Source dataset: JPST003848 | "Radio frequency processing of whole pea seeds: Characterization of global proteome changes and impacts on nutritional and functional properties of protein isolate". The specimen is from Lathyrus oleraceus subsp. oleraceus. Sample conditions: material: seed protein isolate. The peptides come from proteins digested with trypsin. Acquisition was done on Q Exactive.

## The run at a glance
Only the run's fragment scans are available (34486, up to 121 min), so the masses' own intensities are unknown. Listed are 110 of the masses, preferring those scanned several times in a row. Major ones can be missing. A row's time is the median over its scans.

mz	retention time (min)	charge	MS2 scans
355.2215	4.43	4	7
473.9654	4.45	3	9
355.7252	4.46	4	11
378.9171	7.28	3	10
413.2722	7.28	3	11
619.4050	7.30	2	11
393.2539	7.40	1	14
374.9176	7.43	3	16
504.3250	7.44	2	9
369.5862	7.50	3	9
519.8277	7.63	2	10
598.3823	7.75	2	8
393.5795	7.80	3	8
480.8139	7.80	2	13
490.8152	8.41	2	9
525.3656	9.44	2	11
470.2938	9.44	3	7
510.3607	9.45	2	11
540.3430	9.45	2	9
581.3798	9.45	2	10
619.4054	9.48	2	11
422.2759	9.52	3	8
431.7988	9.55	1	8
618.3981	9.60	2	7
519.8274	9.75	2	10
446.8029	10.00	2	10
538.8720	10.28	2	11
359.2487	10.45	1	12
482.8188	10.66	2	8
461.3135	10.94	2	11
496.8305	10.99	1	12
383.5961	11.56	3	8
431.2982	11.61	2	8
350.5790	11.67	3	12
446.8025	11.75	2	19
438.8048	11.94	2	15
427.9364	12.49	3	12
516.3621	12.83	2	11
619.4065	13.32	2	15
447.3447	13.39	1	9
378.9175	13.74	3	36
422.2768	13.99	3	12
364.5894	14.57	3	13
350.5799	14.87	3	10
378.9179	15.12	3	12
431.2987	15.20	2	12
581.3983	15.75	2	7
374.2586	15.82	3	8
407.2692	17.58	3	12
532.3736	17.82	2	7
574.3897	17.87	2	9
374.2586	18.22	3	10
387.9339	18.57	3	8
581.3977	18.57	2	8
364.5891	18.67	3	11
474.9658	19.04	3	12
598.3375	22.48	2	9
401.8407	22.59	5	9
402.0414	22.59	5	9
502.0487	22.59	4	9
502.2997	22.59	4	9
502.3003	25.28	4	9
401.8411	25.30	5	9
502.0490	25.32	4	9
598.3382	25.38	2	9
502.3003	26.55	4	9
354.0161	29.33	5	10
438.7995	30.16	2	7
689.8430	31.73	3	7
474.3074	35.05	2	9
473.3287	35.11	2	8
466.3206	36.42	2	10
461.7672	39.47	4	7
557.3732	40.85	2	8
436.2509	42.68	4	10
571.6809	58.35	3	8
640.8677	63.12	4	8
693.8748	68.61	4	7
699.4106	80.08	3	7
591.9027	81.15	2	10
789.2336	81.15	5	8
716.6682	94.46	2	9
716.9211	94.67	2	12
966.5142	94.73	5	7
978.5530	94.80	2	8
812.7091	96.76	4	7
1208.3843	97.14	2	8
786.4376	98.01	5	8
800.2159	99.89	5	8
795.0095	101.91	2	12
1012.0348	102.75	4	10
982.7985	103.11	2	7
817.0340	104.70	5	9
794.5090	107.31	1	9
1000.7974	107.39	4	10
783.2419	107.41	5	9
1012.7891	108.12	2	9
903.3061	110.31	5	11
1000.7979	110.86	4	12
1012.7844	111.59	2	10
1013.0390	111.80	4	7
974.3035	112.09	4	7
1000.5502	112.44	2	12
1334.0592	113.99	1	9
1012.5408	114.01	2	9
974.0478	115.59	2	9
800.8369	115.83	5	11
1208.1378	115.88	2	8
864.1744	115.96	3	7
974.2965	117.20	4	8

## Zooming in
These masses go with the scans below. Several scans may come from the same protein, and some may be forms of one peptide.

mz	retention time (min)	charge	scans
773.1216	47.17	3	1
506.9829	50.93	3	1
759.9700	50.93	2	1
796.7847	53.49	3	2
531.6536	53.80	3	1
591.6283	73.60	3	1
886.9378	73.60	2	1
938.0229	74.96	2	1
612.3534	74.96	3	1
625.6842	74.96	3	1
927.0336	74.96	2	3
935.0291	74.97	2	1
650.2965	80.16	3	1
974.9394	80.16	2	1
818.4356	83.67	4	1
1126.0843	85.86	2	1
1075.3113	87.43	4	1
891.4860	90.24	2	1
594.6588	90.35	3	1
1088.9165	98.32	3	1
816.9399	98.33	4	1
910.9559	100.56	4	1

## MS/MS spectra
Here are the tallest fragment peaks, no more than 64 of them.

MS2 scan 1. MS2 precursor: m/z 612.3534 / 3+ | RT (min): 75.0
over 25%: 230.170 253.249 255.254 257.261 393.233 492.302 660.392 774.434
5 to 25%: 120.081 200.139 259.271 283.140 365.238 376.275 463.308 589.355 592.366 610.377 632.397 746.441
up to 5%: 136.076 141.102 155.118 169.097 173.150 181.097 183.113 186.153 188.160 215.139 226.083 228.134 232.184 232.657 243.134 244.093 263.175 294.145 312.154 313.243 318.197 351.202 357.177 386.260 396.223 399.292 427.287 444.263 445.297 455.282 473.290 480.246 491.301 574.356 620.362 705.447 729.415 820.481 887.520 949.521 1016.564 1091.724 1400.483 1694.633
Potential peptides: no peptide assigned

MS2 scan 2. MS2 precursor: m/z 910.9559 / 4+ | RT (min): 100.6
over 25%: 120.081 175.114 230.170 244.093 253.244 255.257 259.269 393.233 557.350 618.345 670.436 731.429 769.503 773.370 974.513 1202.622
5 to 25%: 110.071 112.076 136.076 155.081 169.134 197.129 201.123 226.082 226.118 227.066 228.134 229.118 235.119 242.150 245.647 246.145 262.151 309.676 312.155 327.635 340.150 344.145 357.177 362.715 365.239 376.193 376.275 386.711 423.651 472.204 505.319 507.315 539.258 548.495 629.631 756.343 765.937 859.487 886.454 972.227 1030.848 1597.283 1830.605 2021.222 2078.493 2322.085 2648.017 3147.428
Potential peptides: no peptide assigned

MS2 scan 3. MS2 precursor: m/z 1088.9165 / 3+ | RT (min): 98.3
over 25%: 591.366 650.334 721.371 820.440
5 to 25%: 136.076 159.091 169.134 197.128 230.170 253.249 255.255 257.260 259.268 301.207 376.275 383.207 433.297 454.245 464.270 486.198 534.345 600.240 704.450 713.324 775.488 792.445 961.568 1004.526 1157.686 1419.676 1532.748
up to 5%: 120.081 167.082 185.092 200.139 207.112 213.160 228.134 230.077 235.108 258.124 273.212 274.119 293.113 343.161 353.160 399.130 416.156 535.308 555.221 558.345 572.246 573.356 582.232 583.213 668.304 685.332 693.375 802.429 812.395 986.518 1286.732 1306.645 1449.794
Potential peptides:
  (tmt)-AYADAVPSWDNIVIAYEPVWAIGTGK(tmt) (confidence 99%)
From: Triosephosphate isomerase, chloroplastic (KIW84_031555, A0A9D5B0R7)
Ion assignments: 820.440: b6, 721.371: b5, 650.334: b4, 591.366: y4, 486.198: int PSWD, 600.240: int PSWDN, 1157.686: y9, 159.091: imm W, 704.450: y5, 792.445: a6, 230.170: intact tag, 775.488: y6, 433.297: y2, 961.568: y7, 454.245: int PVWA, 713.324: int PSWDNI, 534.345: y3, 1532.748: b12, 383.207: int PVW, 301.207: b1, 169.134: int VP-CO, 376.275: y1, 464.270: b2, 136.076: imm Y, 1419.676: b11, 1004.526: b8, 197.128: int VP, 535.308: b3, 1286.732: y10, 416.156: int WDN, 185.092: int PS, 1449.794: y11, 230.077: int DN, 200.139: int NI-CO, 228.134: int NI, 293.113: int YE, 693.375: a5, 986.518: b8-H2O, 207.112: int YA-CO, 343.161: int DNI, 258.124: int WA, 235.108: int YA, 213.160: int IV, 167.082: int PS-H2O, 273.212: a1, 802.429: b6-H2O, 573.356: y4-H2O, 274.119: int SW

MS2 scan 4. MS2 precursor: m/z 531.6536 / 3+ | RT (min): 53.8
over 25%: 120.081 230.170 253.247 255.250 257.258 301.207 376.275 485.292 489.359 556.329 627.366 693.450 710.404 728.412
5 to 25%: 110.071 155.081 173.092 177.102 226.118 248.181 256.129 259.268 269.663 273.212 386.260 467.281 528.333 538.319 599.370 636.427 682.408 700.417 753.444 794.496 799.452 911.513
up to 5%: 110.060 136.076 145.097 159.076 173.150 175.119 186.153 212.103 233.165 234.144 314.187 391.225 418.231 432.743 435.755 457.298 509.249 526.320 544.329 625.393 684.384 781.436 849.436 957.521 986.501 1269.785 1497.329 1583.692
Potential peptides:
  (tmt)-APSAATATGFLK(tmt) (confidence 99%)
From: 2-oxoglutarate dehydrogenase, mitochondrial (KIW84_035600, A0A9D4Y1Z3)
Ion assignments: 556.329: b4, 376.275: y1, 627.366: b5, 489.359: y2, 230.170: intact tag, 710.404: b6-H2O, 120.081: imm F, 301.207: b1, 485.292: b3, 728.412: b6, 693.450: y4, 636.427: y3, 528.333: a4, 467.281: b3-H2O, 155.081: int AT-H2O, 273.212: a1, 794.496: y5, 599.370: a5, 173.092: int AT, 799.452: b7, 256.129: int PSA, 538.319: b4-H2O, 700.417: a6, 145.097: int AT-CO, 957.521: b9, 781.436: b7-H2O, 457.298: a3, 159.076: int SA

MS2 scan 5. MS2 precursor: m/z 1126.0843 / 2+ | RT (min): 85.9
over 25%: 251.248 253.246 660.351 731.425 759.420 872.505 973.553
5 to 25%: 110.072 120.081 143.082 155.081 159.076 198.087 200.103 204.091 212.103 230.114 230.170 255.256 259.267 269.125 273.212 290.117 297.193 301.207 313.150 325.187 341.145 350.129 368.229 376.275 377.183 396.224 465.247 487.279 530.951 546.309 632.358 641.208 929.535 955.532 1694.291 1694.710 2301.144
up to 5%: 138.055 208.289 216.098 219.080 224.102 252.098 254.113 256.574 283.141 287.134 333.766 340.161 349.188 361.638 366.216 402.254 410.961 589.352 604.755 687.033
Potential peptides:
  (tmt)-ATGSNVITPGGLASMAQSAAAF (confidence 90%)
From: SMP domain-containing protein (KIW84_065611, A0A9D4WHP1)
Ion assignments: 759.420: b6, 660.351: b5, 872.505: b7, 973.553: b8, 731.425: a6, 230.170: intact tag, 325.187: int PGGL, 212.103: int PGG, 955.532: b8-H2O, 396.224: int PGGLA, 632.358: a5, 546.309: b4, 159.076: int TG, 301.207: b1, 230.114: int SAA, 120.081: imm F, 269.125: int AQS-H2O, 200.103: int AQ, 313.150: int TPGG, 143.082: int AA, 155.081: int PG, 273.212: a1, 290.117: int ASM, 198.087: int QS-H2O, 287.134: int AQS, 402.254: b2, 216.098: int QS, 219.080: int SM

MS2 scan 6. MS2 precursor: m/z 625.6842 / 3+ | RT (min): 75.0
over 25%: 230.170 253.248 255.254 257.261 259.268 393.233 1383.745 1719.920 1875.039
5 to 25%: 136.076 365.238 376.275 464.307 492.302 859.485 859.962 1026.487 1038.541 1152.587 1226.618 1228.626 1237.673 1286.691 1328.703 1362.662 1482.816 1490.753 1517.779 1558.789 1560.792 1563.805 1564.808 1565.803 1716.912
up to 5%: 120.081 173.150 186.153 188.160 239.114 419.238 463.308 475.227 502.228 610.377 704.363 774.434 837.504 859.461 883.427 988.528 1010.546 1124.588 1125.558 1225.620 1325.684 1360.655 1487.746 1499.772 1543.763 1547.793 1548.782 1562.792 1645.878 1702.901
Potential peptides:
  (tmt)-YVPANLENIFSK(tmt) with a sodium ion in place of a proton (+21.982 Da); the site is not settled (confidence 90%)
From: Peroxygenase (KIW84_063752, A0A9D4W9R0)
Ion assignments: 1383.745: y10, 230.170: intact tag, 1875.039: prec, 393.233: b1, 492.302: b2, 365.238: a1, 1482.816: y11, 464.307: a2, 376.275: y1, 1152.587: b8, 1038.541: b7, 136.076: imm Y, 1286.691: y9, 1010.546: a7, 1124.588: a8, 463.308: y2, 610.377: y3, 120.081: imm F, 1499.772: b11, 774.434: b5, 988.528: y6, 837.504: y5

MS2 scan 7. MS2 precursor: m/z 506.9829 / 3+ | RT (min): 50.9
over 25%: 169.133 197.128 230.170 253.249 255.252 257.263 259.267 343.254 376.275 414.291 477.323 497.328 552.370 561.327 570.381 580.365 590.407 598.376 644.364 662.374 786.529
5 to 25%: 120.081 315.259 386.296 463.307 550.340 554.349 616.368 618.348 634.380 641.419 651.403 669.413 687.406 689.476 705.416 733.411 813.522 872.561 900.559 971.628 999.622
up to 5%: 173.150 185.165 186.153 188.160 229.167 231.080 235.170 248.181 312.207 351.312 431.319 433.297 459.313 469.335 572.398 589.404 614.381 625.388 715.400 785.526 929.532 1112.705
Potential peptides:
  (tmt)-IAM(ox)TAPVITK(tmt) (confidence 99%)
From: SOUL heme-binding family protein (KIW84_076631, A0A9D4VYD1)
Ion assignments: 414.291: b2, 477.323: y2, 590.407: y3, 561.327: b3, 169.133: int PV-CO, 662.374: b4, 230.170: intact tag, 376.275: y1, 644.364: b4-H2O, 786.529: y5, 343.254: b1, 598.376: b4-CH4SO, 197.128: int PV, 497.328: b3-CH4SO, 634.380: a4, 733.411: b5, 315.259: a1, 689.476: y4, 669.413: b5-CH4SO, 705.416: a5, 386.296: a2, 572.398: y3-H2O, 459.313: y2-H2O, 715.400: b5-H2O, 929.532: b7
Likely co-fragmented peptide: (tmt)-K(tmt)PESVLNTFSSK(tmt) (4+, m/z 506.81): 463.307: y2, 550.340: y3, 813.522: b3, 900.559: b4, 999.622: b5, 1112.705: b6

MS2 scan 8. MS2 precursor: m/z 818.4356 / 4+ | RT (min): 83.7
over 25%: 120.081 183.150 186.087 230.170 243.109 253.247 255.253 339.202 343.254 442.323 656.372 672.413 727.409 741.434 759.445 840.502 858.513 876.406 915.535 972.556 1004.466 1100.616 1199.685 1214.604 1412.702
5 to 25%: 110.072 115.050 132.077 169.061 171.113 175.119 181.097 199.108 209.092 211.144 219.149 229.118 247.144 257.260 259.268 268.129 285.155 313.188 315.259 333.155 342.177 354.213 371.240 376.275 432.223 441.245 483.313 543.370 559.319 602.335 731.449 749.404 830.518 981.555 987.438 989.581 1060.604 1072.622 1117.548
Potential peptides:
  [+229.1629]-IVTESVGGQVVGQFVEPTPLQC[+45.9877]APTSPVR (confidence 90%)
From: SMP domain-containing protein (KIW84_065611, A0A9D4WHP1)
Ion assignments: 759.445: b5, 656.372: y6, 741.434: b5-H2O, 915.535: b7, 1100.616: b9, 876.406: y8, 672.413: b4, 858.513: b6, 230.170: intact tag, 840.502: b6-H2O, 1214.604: y11, 1004.466: y9, 1412.702: y13, 186.087: int GQ, 972.556: b8, 183.150: int PL-CO, 1199.685: b10, 442.323: b2, 120.081: imm F, 727.409: y7, 339.202: int PLQ, 243.109: int GGQ, 343.254: b1, 175.119: y1, 543.370: b3, 211.144: int PL, 354.213: y3-NH3, 219.149: int FV-CO, 333.155: int GQF, 285.155: int GQV, 115.050: int GG, 171.113: int PT-CO, 830.518: a6, 181.097: int PT-H2O, 1072.622: a9, 371.240: y3, 247.144: int FV, 987.438: y9-NH3, 199.108: int PT, 559.319: y5, 342.177: int VGGQ, 441.245: y4-NH3, 315.259: a1, 432.223: int VGQF, 1117.548: y10, 229.118: int VE, 731.449: a5

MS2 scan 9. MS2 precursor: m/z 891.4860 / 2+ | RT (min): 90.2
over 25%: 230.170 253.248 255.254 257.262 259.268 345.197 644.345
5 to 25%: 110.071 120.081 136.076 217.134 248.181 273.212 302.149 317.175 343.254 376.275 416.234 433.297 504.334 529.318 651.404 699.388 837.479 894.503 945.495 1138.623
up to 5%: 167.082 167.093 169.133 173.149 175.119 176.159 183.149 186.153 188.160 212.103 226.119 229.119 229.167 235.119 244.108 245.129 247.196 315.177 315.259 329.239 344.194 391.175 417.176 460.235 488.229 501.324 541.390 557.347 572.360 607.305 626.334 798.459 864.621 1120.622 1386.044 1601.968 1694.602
Potential peptides:
  (tmt)-N(deam)ALDPFGWFAGK(tmt) (confidence 99%)
From: Peroxygenase (KIW84_063752, A0A9D4W9R0)
Ion assignments: 345.197: b1, 230.170: intact tag, 644.345: b4, 1138.623: y8, 651.404: y4, 433.297: y2, 504.334: y3, 120.081: imm F, 376.275: y1, 416.234: b2, 894.503: y6, 945.495: b7, 529.318: b3, 837.479: y5, 302.149: int PFG, 626.334: b4-H2O, 501.324: a3, 488.229: int PFGW, 417.176: int DPFG, 391.175: int FGW

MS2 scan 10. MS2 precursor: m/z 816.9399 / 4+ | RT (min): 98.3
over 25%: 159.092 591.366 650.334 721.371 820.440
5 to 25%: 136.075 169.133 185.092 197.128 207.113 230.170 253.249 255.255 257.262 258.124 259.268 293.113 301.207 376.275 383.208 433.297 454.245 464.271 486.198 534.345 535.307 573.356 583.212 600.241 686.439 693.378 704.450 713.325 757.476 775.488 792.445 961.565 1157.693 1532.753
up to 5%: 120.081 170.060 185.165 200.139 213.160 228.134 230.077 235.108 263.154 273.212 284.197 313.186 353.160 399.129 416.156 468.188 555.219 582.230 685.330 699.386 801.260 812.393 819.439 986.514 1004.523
Same neutral mass as scan 3, at another charge and at about the same time. The peaks in common include scan 3's y1, y2, y3, y4, y5, y6, y7 and y9.
Potential peptides:
  (tmt)-AYADAVPSWDNIVIAYEPVWAIGTGK(tmt) (confidence 99%)
From: Triosephosphate isomerase, chloroplastic (KIW84_031555, A0A9D5B0R7)
Ion assignments: 820.440: b6, 721.371: b5, 650.334: b4, 591.366: y4, 159.092: imm W, 433.297: y2, 486.198: int PSWD, 704.450: y5, 230.170: intact tag, 534.345: y3, 600.241: int PSWDN, 792.445: a6, 573.356: y4-H2O, 454.245: int PVWA, 775.488: y6, 713.325: int PSWDNI, 169.133: int VP-CO, 136.075: imm Y, 197.128: int VP, 383.208: int PVW, 376.275: y1, 1532.753: b12, 258.124: int WA, 301.207: b1, 464.271: b2, 757.476: y6-H2O, 686.439: y5-H2O, 961.565: y7, 185.092: int PS, 693.378: a5, 535.307: b3, 293.113: int YE, 1157.693: y9, 207.113: int YA-CO, 986.514: b8-H2O, 1004.523: b8, 235.108: int YA, 228.134: int NI, 284.197: int VIA, 213.160: int IV, 416.156: int WDN, 230.077: int DN, 185.165: int IV-CO, 273.212: a1, 200.139: int NI-CO

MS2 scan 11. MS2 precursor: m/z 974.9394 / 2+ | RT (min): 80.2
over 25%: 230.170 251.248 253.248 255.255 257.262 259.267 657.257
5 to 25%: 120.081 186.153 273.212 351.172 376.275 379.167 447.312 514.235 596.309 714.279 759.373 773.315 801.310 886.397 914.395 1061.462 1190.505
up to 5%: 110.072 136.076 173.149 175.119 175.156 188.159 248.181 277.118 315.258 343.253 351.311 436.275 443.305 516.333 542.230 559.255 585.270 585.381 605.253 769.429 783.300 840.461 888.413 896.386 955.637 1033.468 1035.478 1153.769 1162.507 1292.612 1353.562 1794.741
Potential peptides:
  [+229.1629]-C[+45.9877]YDGSLFEYC[+45.9877]AK[+229.1629] (confidence 90%)
From: Peroxygenase (KIW84_063752, A0A9D4W9R0)
Ion assignments: 230.170: intact tag, 657.257: b3, 801.310: b5, 379.167: b1, 376.275: y1, 773.315: a5, 914.395: b6, 1190.505: b8, 351.172: a1, 596.309: y3, 447.312: y2, 714.279: b4, 759.373: y4, 514.235: a2, 120.081: imm F, 886.397: a6, 1061.462: b7, 542.230: b2, 888.413: y5, 136.076: imm Y, 783.300: b5-H2O, 1292.612: y9, 1033.468: a7, 1035.478: y6, 896.386: b6-H2O, 1162.507: a8, 1353.562: b9

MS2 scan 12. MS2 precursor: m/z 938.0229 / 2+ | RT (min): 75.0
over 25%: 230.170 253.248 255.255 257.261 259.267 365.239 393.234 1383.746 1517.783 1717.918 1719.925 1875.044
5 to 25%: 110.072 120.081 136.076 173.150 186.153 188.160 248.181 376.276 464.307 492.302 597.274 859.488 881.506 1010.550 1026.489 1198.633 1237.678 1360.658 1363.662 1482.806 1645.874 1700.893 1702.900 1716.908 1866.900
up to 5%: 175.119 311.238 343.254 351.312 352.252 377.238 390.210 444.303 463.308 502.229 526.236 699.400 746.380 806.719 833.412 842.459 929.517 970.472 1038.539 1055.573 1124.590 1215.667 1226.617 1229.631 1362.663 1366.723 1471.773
The same neutral mass as scan 6, in a different charge state and at about the same time. Recurring here: scan 6's b1, b2, b7, y1, y2, y10 and y11.
Potential peptides:
  (tmt)-YVPANLENIFSK(tmt) with a sodium ion in place of a proton (+21.982 Da); the site is not settled (confidence 90%)
From: Peroxygenase (KIW84_063752, A0A9D4W9R0)
Ion assignments: 230.170: intact tag, 1383.746: y10, 1875.044: prec, 393.234: b1, 365.239: a1, 492.302: b2, 1482.806: y11, 464.307: a2, 376.276: y1, 120.081: imm F, 1010.550: a7, 1198.633: y8-NH3, 136.076: imm Y, 1038.539: b7, 463.308: y2, 1366.723: y10-NH3, 929.517: prec-NH3^2+

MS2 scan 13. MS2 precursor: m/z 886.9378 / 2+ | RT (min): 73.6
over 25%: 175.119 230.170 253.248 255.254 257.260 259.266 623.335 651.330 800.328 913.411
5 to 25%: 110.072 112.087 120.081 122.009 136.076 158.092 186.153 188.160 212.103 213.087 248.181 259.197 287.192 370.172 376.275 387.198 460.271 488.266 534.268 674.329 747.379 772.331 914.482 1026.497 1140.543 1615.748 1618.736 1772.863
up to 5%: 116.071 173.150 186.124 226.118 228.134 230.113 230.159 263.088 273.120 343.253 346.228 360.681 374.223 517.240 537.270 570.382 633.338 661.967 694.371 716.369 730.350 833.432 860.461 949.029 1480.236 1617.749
Potential peptides:
  [+229.1629]-GSNYC[+45.9877]LINVFPDR (confidence 90%)
From: Probable N-acetyl-gamma-glutamyl-phosphate reductase, chloroplastic (KIW84_063014, A0A9D5A921)
Ion assignments: 175.119: y1, 230.170: intact tag, 800.328: b5, 913.411: b6, 651.330: b4, 623.335: a4, 1140.543: b8, 488.266: b3, 370.172: y3-NH3, 120.081: imm F, 1772.863: prec, 136.076: imm Y, 1026.497: b7, 387.198: y3, 460.271: a3, 287.192: b1, 534.268: y4, 259.197: a1, 772.331: a5, 158.092: y1-NH3, 747.379: y6, 112.087: imm R-NH3, 633.338: y5, 730.350: y6-NH3, 374.223: b2, 346.228: a2, 273.120: y2-NH3, 517.240: y4-NH3, 860.461: y7

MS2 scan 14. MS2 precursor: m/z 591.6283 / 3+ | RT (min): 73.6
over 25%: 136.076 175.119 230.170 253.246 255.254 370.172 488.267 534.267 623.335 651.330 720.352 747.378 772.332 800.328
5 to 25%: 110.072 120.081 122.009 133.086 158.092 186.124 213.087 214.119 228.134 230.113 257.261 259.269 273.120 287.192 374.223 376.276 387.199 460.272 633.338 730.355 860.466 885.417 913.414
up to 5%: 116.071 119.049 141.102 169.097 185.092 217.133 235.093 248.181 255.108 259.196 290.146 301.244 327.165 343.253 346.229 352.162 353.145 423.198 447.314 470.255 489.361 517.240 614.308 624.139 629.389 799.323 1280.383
The same neutral mass as scan 13, in a different charge state and at about the same time. The peaks in common include that scan's b5, b6, y1, y3, y4, y5, y6 and y7.
Potential peptides:
  [+229.1629]-GSNYC[+45.9877]LINVFPDR (confidence 90%)
From: Probable N-acetyl-gamma-glutamyl-phosphate reductase, chloroplastic (KIW84_063014, A0A9D5A921)
Ion assignments: 651.330: b4, 488.267: b3, 800.328: b5, 623.335: a4, 175.119: y1, 136.076: imm Y, 747.378: y6, 534.267: y4, 772.332: a5, 370.172: y3-NH3, 230.170: intact tag, 387.199: y3, 120.081: imm F, 460.272: a3, 885.417: a6, 633.338: y5, 913.414: b6, 186.124: int NV-CO, 730.355: y6-NH3, 374.223: b2, 228.134: int IN, 860.466: y7, 214.119: int NV, 287.192: b1, 213.087: int PD, 273.120: y2-NH3, 158.092: y1-NH3, 517.240: y4-NH3, 290.146: y2, 185.092: int PD-CO, 346.229: a2, 470.255: b3-H2O, 259.196: a1

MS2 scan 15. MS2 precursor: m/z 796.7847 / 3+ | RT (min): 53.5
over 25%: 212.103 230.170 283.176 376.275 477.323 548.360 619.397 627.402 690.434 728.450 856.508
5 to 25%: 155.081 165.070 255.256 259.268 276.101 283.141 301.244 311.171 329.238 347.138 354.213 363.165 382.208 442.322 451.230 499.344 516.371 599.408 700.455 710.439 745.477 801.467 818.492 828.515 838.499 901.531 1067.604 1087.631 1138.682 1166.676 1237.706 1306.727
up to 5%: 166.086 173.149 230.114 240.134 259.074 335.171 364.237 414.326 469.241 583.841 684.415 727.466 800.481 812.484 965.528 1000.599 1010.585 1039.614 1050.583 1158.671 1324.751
Potential peptides:
  (tmt)-VLGQTQPGGVASVM(ox)QAAATK(tmt) (confidence 99%)
From: SMP domain-containing protein (KIW84_065611, A0A9D4WHP1)
Ion assignments: 856.508: b6, 619.397: y4, 477.323: y2, 627.402: b4, 548.360: y3, 230.170: intact tag, 376.275: y1, 212.103: int PGG, 690.434: y5, 728.450: b5, 710.439: b5-H2O, 1067.604: b9, 838.499: b6-H2O, 329.238: b1, 442.322: b2, 828.515: a6, 901.531: y7-CH4SO, 311.171: int PGGV, 499.344: b3, 818.492: y6, 276.101: int M(ox)Q, 382.208: int PGGVA, 301.244: a1, 801.467: y6-NH3, 1166.676: b10, 155.081: int PG, 599.408: a4, 700.455: a5, 1237.706: b11, 347.138: int M(ox)QA, 1087.631: y9-CH4SO, 1138.682: a10, 283.141: int QPG, 1306.727: b12-H2O, 1158.671: y10-CH4SO, 1010.585: b8, 965.528: y7, 1000.599: y8-CH4SO, 800.481: y6-H2O, 469.241: int PGGVAS, 1324.751: b12, 1039.614: a9, 230.114: int QT, 1050.583: b9-NH3, 414.326: a2

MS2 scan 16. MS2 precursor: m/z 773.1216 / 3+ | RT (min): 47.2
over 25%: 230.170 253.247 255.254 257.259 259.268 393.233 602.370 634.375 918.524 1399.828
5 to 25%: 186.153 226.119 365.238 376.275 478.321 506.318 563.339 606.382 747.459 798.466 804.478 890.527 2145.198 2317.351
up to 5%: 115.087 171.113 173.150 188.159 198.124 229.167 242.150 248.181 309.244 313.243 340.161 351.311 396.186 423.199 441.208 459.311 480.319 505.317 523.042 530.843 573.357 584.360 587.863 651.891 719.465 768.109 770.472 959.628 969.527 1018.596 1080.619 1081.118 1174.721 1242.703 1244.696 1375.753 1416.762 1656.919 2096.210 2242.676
Potential peptides:
  (tmt)-YIGALGNPQNTK(tmt)PEK(tmt) (confidence 99%)
From: SOUL heme-binding family protein (KIW84_076631, A0A9D4VYD1)
Ion assignments: 230.170: intact tag, 602.370: y3, 393.233: b1, 634.375: b4, 918.524: b7, 1399.828: y8, 2317.351: prec, 376.275: y1, 365.238: a1, 563.339: b3, 506.318: b2, 747.459: b5, 804.478: b6, 798.466: int PQNTK(tmt), 606.382: a4, 478.321: a2, 890.527: a7, 340.161: int NPQ, 480.319: y4^2+, 959.628: y4, 1174.721: y6, 242.150: int IGA, 530.843: y5^2+, 505.317: y2, 587.863: y6^2+, 719.465: a5, 584.360: y3-H2O, 441.208: int PQNT, 573.357: int NTK(tmt), 651.891: y7^2+

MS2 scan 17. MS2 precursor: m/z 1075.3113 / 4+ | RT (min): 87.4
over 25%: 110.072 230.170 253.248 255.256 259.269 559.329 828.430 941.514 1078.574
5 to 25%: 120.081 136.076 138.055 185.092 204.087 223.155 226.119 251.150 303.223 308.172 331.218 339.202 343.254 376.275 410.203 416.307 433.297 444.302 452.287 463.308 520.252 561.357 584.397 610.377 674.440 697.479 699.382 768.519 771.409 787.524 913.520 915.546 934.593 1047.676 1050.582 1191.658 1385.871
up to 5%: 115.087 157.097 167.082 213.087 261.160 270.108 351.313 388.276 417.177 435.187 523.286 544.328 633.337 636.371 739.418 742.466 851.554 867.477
Potential peptides: unassigned

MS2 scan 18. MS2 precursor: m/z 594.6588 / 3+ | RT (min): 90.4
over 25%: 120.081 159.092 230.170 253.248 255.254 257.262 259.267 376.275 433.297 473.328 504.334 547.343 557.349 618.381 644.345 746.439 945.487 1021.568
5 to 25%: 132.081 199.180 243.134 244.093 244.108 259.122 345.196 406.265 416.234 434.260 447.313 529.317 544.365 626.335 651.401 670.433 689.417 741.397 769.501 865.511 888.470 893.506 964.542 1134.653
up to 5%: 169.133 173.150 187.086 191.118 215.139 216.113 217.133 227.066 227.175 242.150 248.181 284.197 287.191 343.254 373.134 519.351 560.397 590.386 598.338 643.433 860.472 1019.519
Same neutral mass as scan 9, at another charge and at about the same time. Recurring here: that scan's b2, b3, b4, b7, y1, y2, y3 and y4.
Potential peptides:
  (tmt)-N(deam)ALDPFGWFAGK(tmt) (confidence 99%)
From: Peroxygenase (KIW84_063752, A0A9D4W9R0)
Ion assignments: 120.081: imm F, 644.345: b4, 159.092: imm W, 376.275: y1, 504.334: y3, 433.297: y2, 230.170: intact tag, 945.487: b7, 651.401: y4, 345.196: b1, 529.317: b3, 741.397: b5, 416.234: b2, 888.470: b6, 626.335: b4-H2O, 860.472: a6

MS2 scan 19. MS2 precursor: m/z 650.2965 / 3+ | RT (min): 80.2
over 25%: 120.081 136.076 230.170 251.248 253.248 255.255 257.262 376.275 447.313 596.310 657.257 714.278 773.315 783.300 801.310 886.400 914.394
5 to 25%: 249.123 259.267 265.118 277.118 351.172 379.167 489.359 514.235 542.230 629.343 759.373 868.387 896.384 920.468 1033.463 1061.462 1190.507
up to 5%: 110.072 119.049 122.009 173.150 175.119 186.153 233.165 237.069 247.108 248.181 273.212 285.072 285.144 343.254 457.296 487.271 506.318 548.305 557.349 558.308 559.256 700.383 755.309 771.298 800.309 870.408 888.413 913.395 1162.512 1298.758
The same neutral mass as scan 11, in a different charge state and at about the same time. Recurring here: that scan's b6, b7, b8, y1, y2, y3, y4 and y5.
Potential peptides:
  [+229.1629]-C[+45.9877]YDGSLFEYC[+45.9877]AK[+229.1629] (confidence 90%)
From: Peroxygenase (KIW84_063752, A0A9D4W9R0)
Ion assignments: 120.081: imm F, 801.310: b5, 136.076: imm Y, 596.310: y3, 447.313: y2, 376.275: y1, 657.257: b3, 773.315: a5, 914.394: b6, 230.170: intact tag, 783.300: b5-H2O, 714.278: b4, 886.400: a6, 759.373: y4, 379.167: b1, 277.118: int FE, 542.230: b2, 1061.462: b7, 896.384: b6-H2O, 249.123: int FE-CO, 1190.507: b8, 514.235: a2, 351.172: a1, 1033.463: a7, 888.413: y5, 870.408: y5-H2O, 1162.512: a8

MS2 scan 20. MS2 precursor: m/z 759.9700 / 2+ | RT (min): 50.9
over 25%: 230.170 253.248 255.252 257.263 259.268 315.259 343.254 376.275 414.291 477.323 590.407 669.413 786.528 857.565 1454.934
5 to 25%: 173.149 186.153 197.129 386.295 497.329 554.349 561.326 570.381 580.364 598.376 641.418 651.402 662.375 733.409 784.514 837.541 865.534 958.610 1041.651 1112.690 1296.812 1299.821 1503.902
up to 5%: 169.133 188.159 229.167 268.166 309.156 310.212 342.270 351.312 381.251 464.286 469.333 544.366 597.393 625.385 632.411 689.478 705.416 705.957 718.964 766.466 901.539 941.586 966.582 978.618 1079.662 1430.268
Same neutral mass as scan 7, in a different charge state and at about the same time. The peaks in common include that scan's b3, b4, b5, y1, y2, y3, y4 and y5.
Potential peptides:
  (tmt)-IAM(ox)TAPVITK(tmt) (confidence 99%)
From: SOUL heme-binding family protein (KIW84_076631, A0A9D4VYD1)
Ion assignments: 230.170: intact tag, 786.528: y5, 315.259: a1, 477.323: y2, 343.254: b1, 857.565: y6, 376.275: y1, 414.291: b2, 669.413: b5-CH4SO, 590.407: y3, 598.376: b4-CH4SO, 497.329: b3-CH4SO, 1112.690: y9-CH4SO, 865.534: b7-CH4SO, 662.375: b4, 386.295: a2, 1041.651: y8-CH4SO, 958.610: y7, 561.326: b3, 733.409: b5, 978.618: b8-CH4SO, 268.166: int APV, 689.478: y4, 1079.662: b9-CH4SO, 766.466: b6-CH4SO, 705.416: a5, 310.212: int PVI, 381.251: int APVI, 941.586: y7-NH3

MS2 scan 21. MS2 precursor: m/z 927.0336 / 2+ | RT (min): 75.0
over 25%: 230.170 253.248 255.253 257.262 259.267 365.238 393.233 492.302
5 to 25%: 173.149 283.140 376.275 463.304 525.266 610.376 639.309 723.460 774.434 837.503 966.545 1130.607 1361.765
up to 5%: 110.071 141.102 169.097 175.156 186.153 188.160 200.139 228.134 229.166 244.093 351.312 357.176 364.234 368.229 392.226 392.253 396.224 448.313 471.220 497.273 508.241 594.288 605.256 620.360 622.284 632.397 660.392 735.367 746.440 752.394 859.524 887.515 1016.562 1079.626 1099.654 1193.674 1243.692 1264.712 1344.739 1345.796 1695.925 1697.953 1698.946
Relative to scan 6, the neutral mass is about 21.98 Da lighter. Shared peaks include that scan's b1, b2, b5, y1, y2, y3 and y5. Shifted by that mass: that scan's b7 to 1016.562, b8 to 1130.607, y6 to 966.545, y9 to 1264.712, y10 to 1361.765.
Potential peptides:
  (tmt)-YVPANLENIFSK(tmt) (confidence 99%)
From: Peroxygenase (KIW84_063752, A0A9D4W9R0)
Ion assignments: 393.233: b1, 230.170: intact tag, 492.302: b2, 365.238: a1, 463.304: y2, 610.376: y3, 376.275: y1, 1361.765: y10, 283.140: int PAN, 774.434: b5, 837.503: y5, 639.309: int PANLEN, 723.460: y4, 966.545: y6, 1130.607: b8, 525.266: int PANLE, 396.224: int PANL, 169.097: int PA, 660.392: b4, 1016.562: b7, 357.176: int NLE, 1079.626: y7, 887.515: b6, 228.134: int NL, 1193.674: y8, 141.102: int PA-CO, 200.139: int NL-CO, 632.397: a4, 746.440: a5, 1264.712: y9, 244.093: int EN, 1243.692: b9, 859.524: a6, 471.220: int NLEN, 1344.739: y10-NH3

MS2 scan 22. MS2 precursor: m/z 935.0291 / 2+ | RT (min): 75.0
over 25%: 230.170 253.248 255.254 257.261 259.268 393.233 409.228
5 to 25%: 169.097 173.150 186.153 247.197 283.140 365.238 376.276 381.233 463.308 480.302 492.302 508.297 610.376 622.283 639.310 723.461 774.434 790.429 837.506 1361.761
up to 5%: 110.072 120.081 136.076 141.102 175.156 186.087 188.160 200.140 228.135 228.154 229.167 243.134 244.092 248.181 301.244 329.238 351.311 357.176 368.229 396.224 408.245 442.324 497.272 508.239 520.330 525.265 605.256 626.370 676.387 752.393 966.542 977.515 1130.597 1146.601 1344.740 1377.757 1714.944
Against scan 21, the neutral mass is about 15.99 Da heavier. The peaks in common include scan 21's b1, b2, y1, y2, y3, y4, y5 and y6. Moved by the same mass: scan 21's b4 to 676.387, b5 to 790.429, b8 to 1146.601, y10 to 1377.757.
Potential peptides:
  (tmt)-YVP(ox)ANLENIFSK(tmt) (confidence 55%)
  none of these (confidence 45%)
From: Peroxygenase (KIW84_063752, A0A9D4W9R0), if the peptide is right
Ion assignments: 230.170: intact tag, 393.233: b1, 492.302: b2, 463.308: y2, 365.238: a1, 376.276: y1, 610.376: y3, 837.506: y5, 723.461: y4, 790.429: b5, 357.176: int NLE, 676.387: b4, 966.542: y6, 120.081: imm F, 1377.757: y10, 136.076: imm Y, 1146.601: b8

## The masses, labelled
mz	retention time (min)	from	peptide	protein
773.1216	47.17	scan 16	(tmt)-YIGALGNPQNTK(tmt)PEK(tmt)	SOUL heme-binding family protein (A0A9D4VYD1)
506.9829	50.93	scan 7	(tmt)-IAM(ox)TAPVITK(tmt)	SOUL heme-binding family protein (A0A9D4VYD1)
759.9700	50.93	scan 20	(tmt)-IAM(ox)TAPVITK(tmt)	SOUL heme-binding family protein (A0A9D4VYD1)
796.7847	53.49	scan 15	(tmt)-VLGQTQPGGVASVM(ox)QAAATK(tmt)	SMP domain-containing protein (A0A9D4WHP1)
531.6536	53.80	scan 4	(tmt)-APSAATATGFLK(tmt)	2-oxoglutarate dehydrogenase, mitochondrial (A0A9D4Y1Z3)
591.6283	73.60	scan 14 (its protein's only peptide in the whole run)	[+229.1629]-GSNYC[+45.9877]LINVFPDR	Probable N-acetyl-gamma-glutamyl-phosphate reductase, chloroplastic (A0A9D5A921) (rests on one peptide)
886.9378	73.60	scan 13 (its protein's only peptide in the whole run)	[+229.1629]-GSNYC[+45.9877]LINVFPDR	Probable N-acetyl-gamma-glutamyl-phosphate reductase, chloroplastic (A0A9D5A921) (rests on one peptide)
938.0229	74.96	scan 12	(tmt)-YVPANLENIFSK(tmt) + a sodium ion in place of a proton (+21.982 Da) (site open)	Peroxygenase (A0A9D4W9R0)
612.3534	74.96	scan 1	unassigned	-
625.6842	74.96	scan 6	(tmt)-YVPANLENIFSK(tmt), carrying a sodium ion in place of a proton (+21.982 Da) at an undetermined site	Peroxygenase (A0A9D4W9R0)
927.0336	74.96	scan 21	(tmt)-YVPANLENIFSK(tmt)	Peroxygenase (A0A9D4W9R0)
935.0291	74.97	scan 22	(tmt)-YVP(ox)ANLENIFSK(tmt) (uncertain)	Peroxygenase (A0A9D4W9R0), if the peptide is right
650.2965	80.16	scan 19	[+229.1629]-C[+45.9877]YDGSLFEYC[+45.9877]AK[+229.1629]	Peroxygenase (A0A9D4W9R0)
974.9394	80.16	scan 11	[+229.1629]-C[+45.9877]YDGSLFEYC[+45.9877]AK[+229.1629]	Peroxygenase (A0A9D4W9R0)
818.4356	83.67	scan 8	[+229.1629]-IVTESVGGQVVGQFVEPTPLQC[+45.9877]APTSPVR	SMP domain-containing protein (A0A9D4WHP1)
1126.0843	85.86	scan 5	(tmt)-ATGSNVITPGGLASMAQSAAAF	SMP domain-containing protein (A0A9D4WHP1)
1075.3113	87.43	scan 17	unassigned	-
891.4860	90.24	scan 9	(tmt)-N(deam)ALDPFGWFAGK(tmt)	Peroxygenase (A0A9D4W9R0)
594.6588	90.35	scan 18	(tmt)-N(deam)ALDPFGWFAGK(tmt)	Peroxygenase (A0A9D4W9R0)
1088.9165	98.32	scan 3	(tmt)-AYADAVPSWDNIVIAYEPVWAIGTGK(tmt)	Triosephosphate isomerase, chloroplastic (A0A9D5B0R7)
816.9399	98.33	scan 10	(tmt)-AYADAVPSWDNIVIAYEPVWAIGTGK(tmt)	Triosephosphate isomerase, chloroplastic (A0A9D5B0R7)
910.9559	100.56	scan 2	unassigned	-

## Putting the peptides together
- Scans 5, 8 and 15: 3 peptides of SMP domain-containing protein (KIW84_065611, A0A9D4WHP1). These scans cover residues 47-66, 99-127 and 164-185 of its 259 residues.
- Scans 6, 9, 11, 12, 18, 19 and 21: 3 peptides of Peroxygenase (KIW84_063752, A0A9D4W9R0). These scans cover residues 148-159, 182-193 and 218-229 of its 241 residues. Scan 22 may belong here too.
- Scans 7, 16 and 20: 2 peptides of SOUL heme-binding family protein (KIW84_076631, A0A9D4VYD1). These scans cover residues 88-112 of its 227 residues.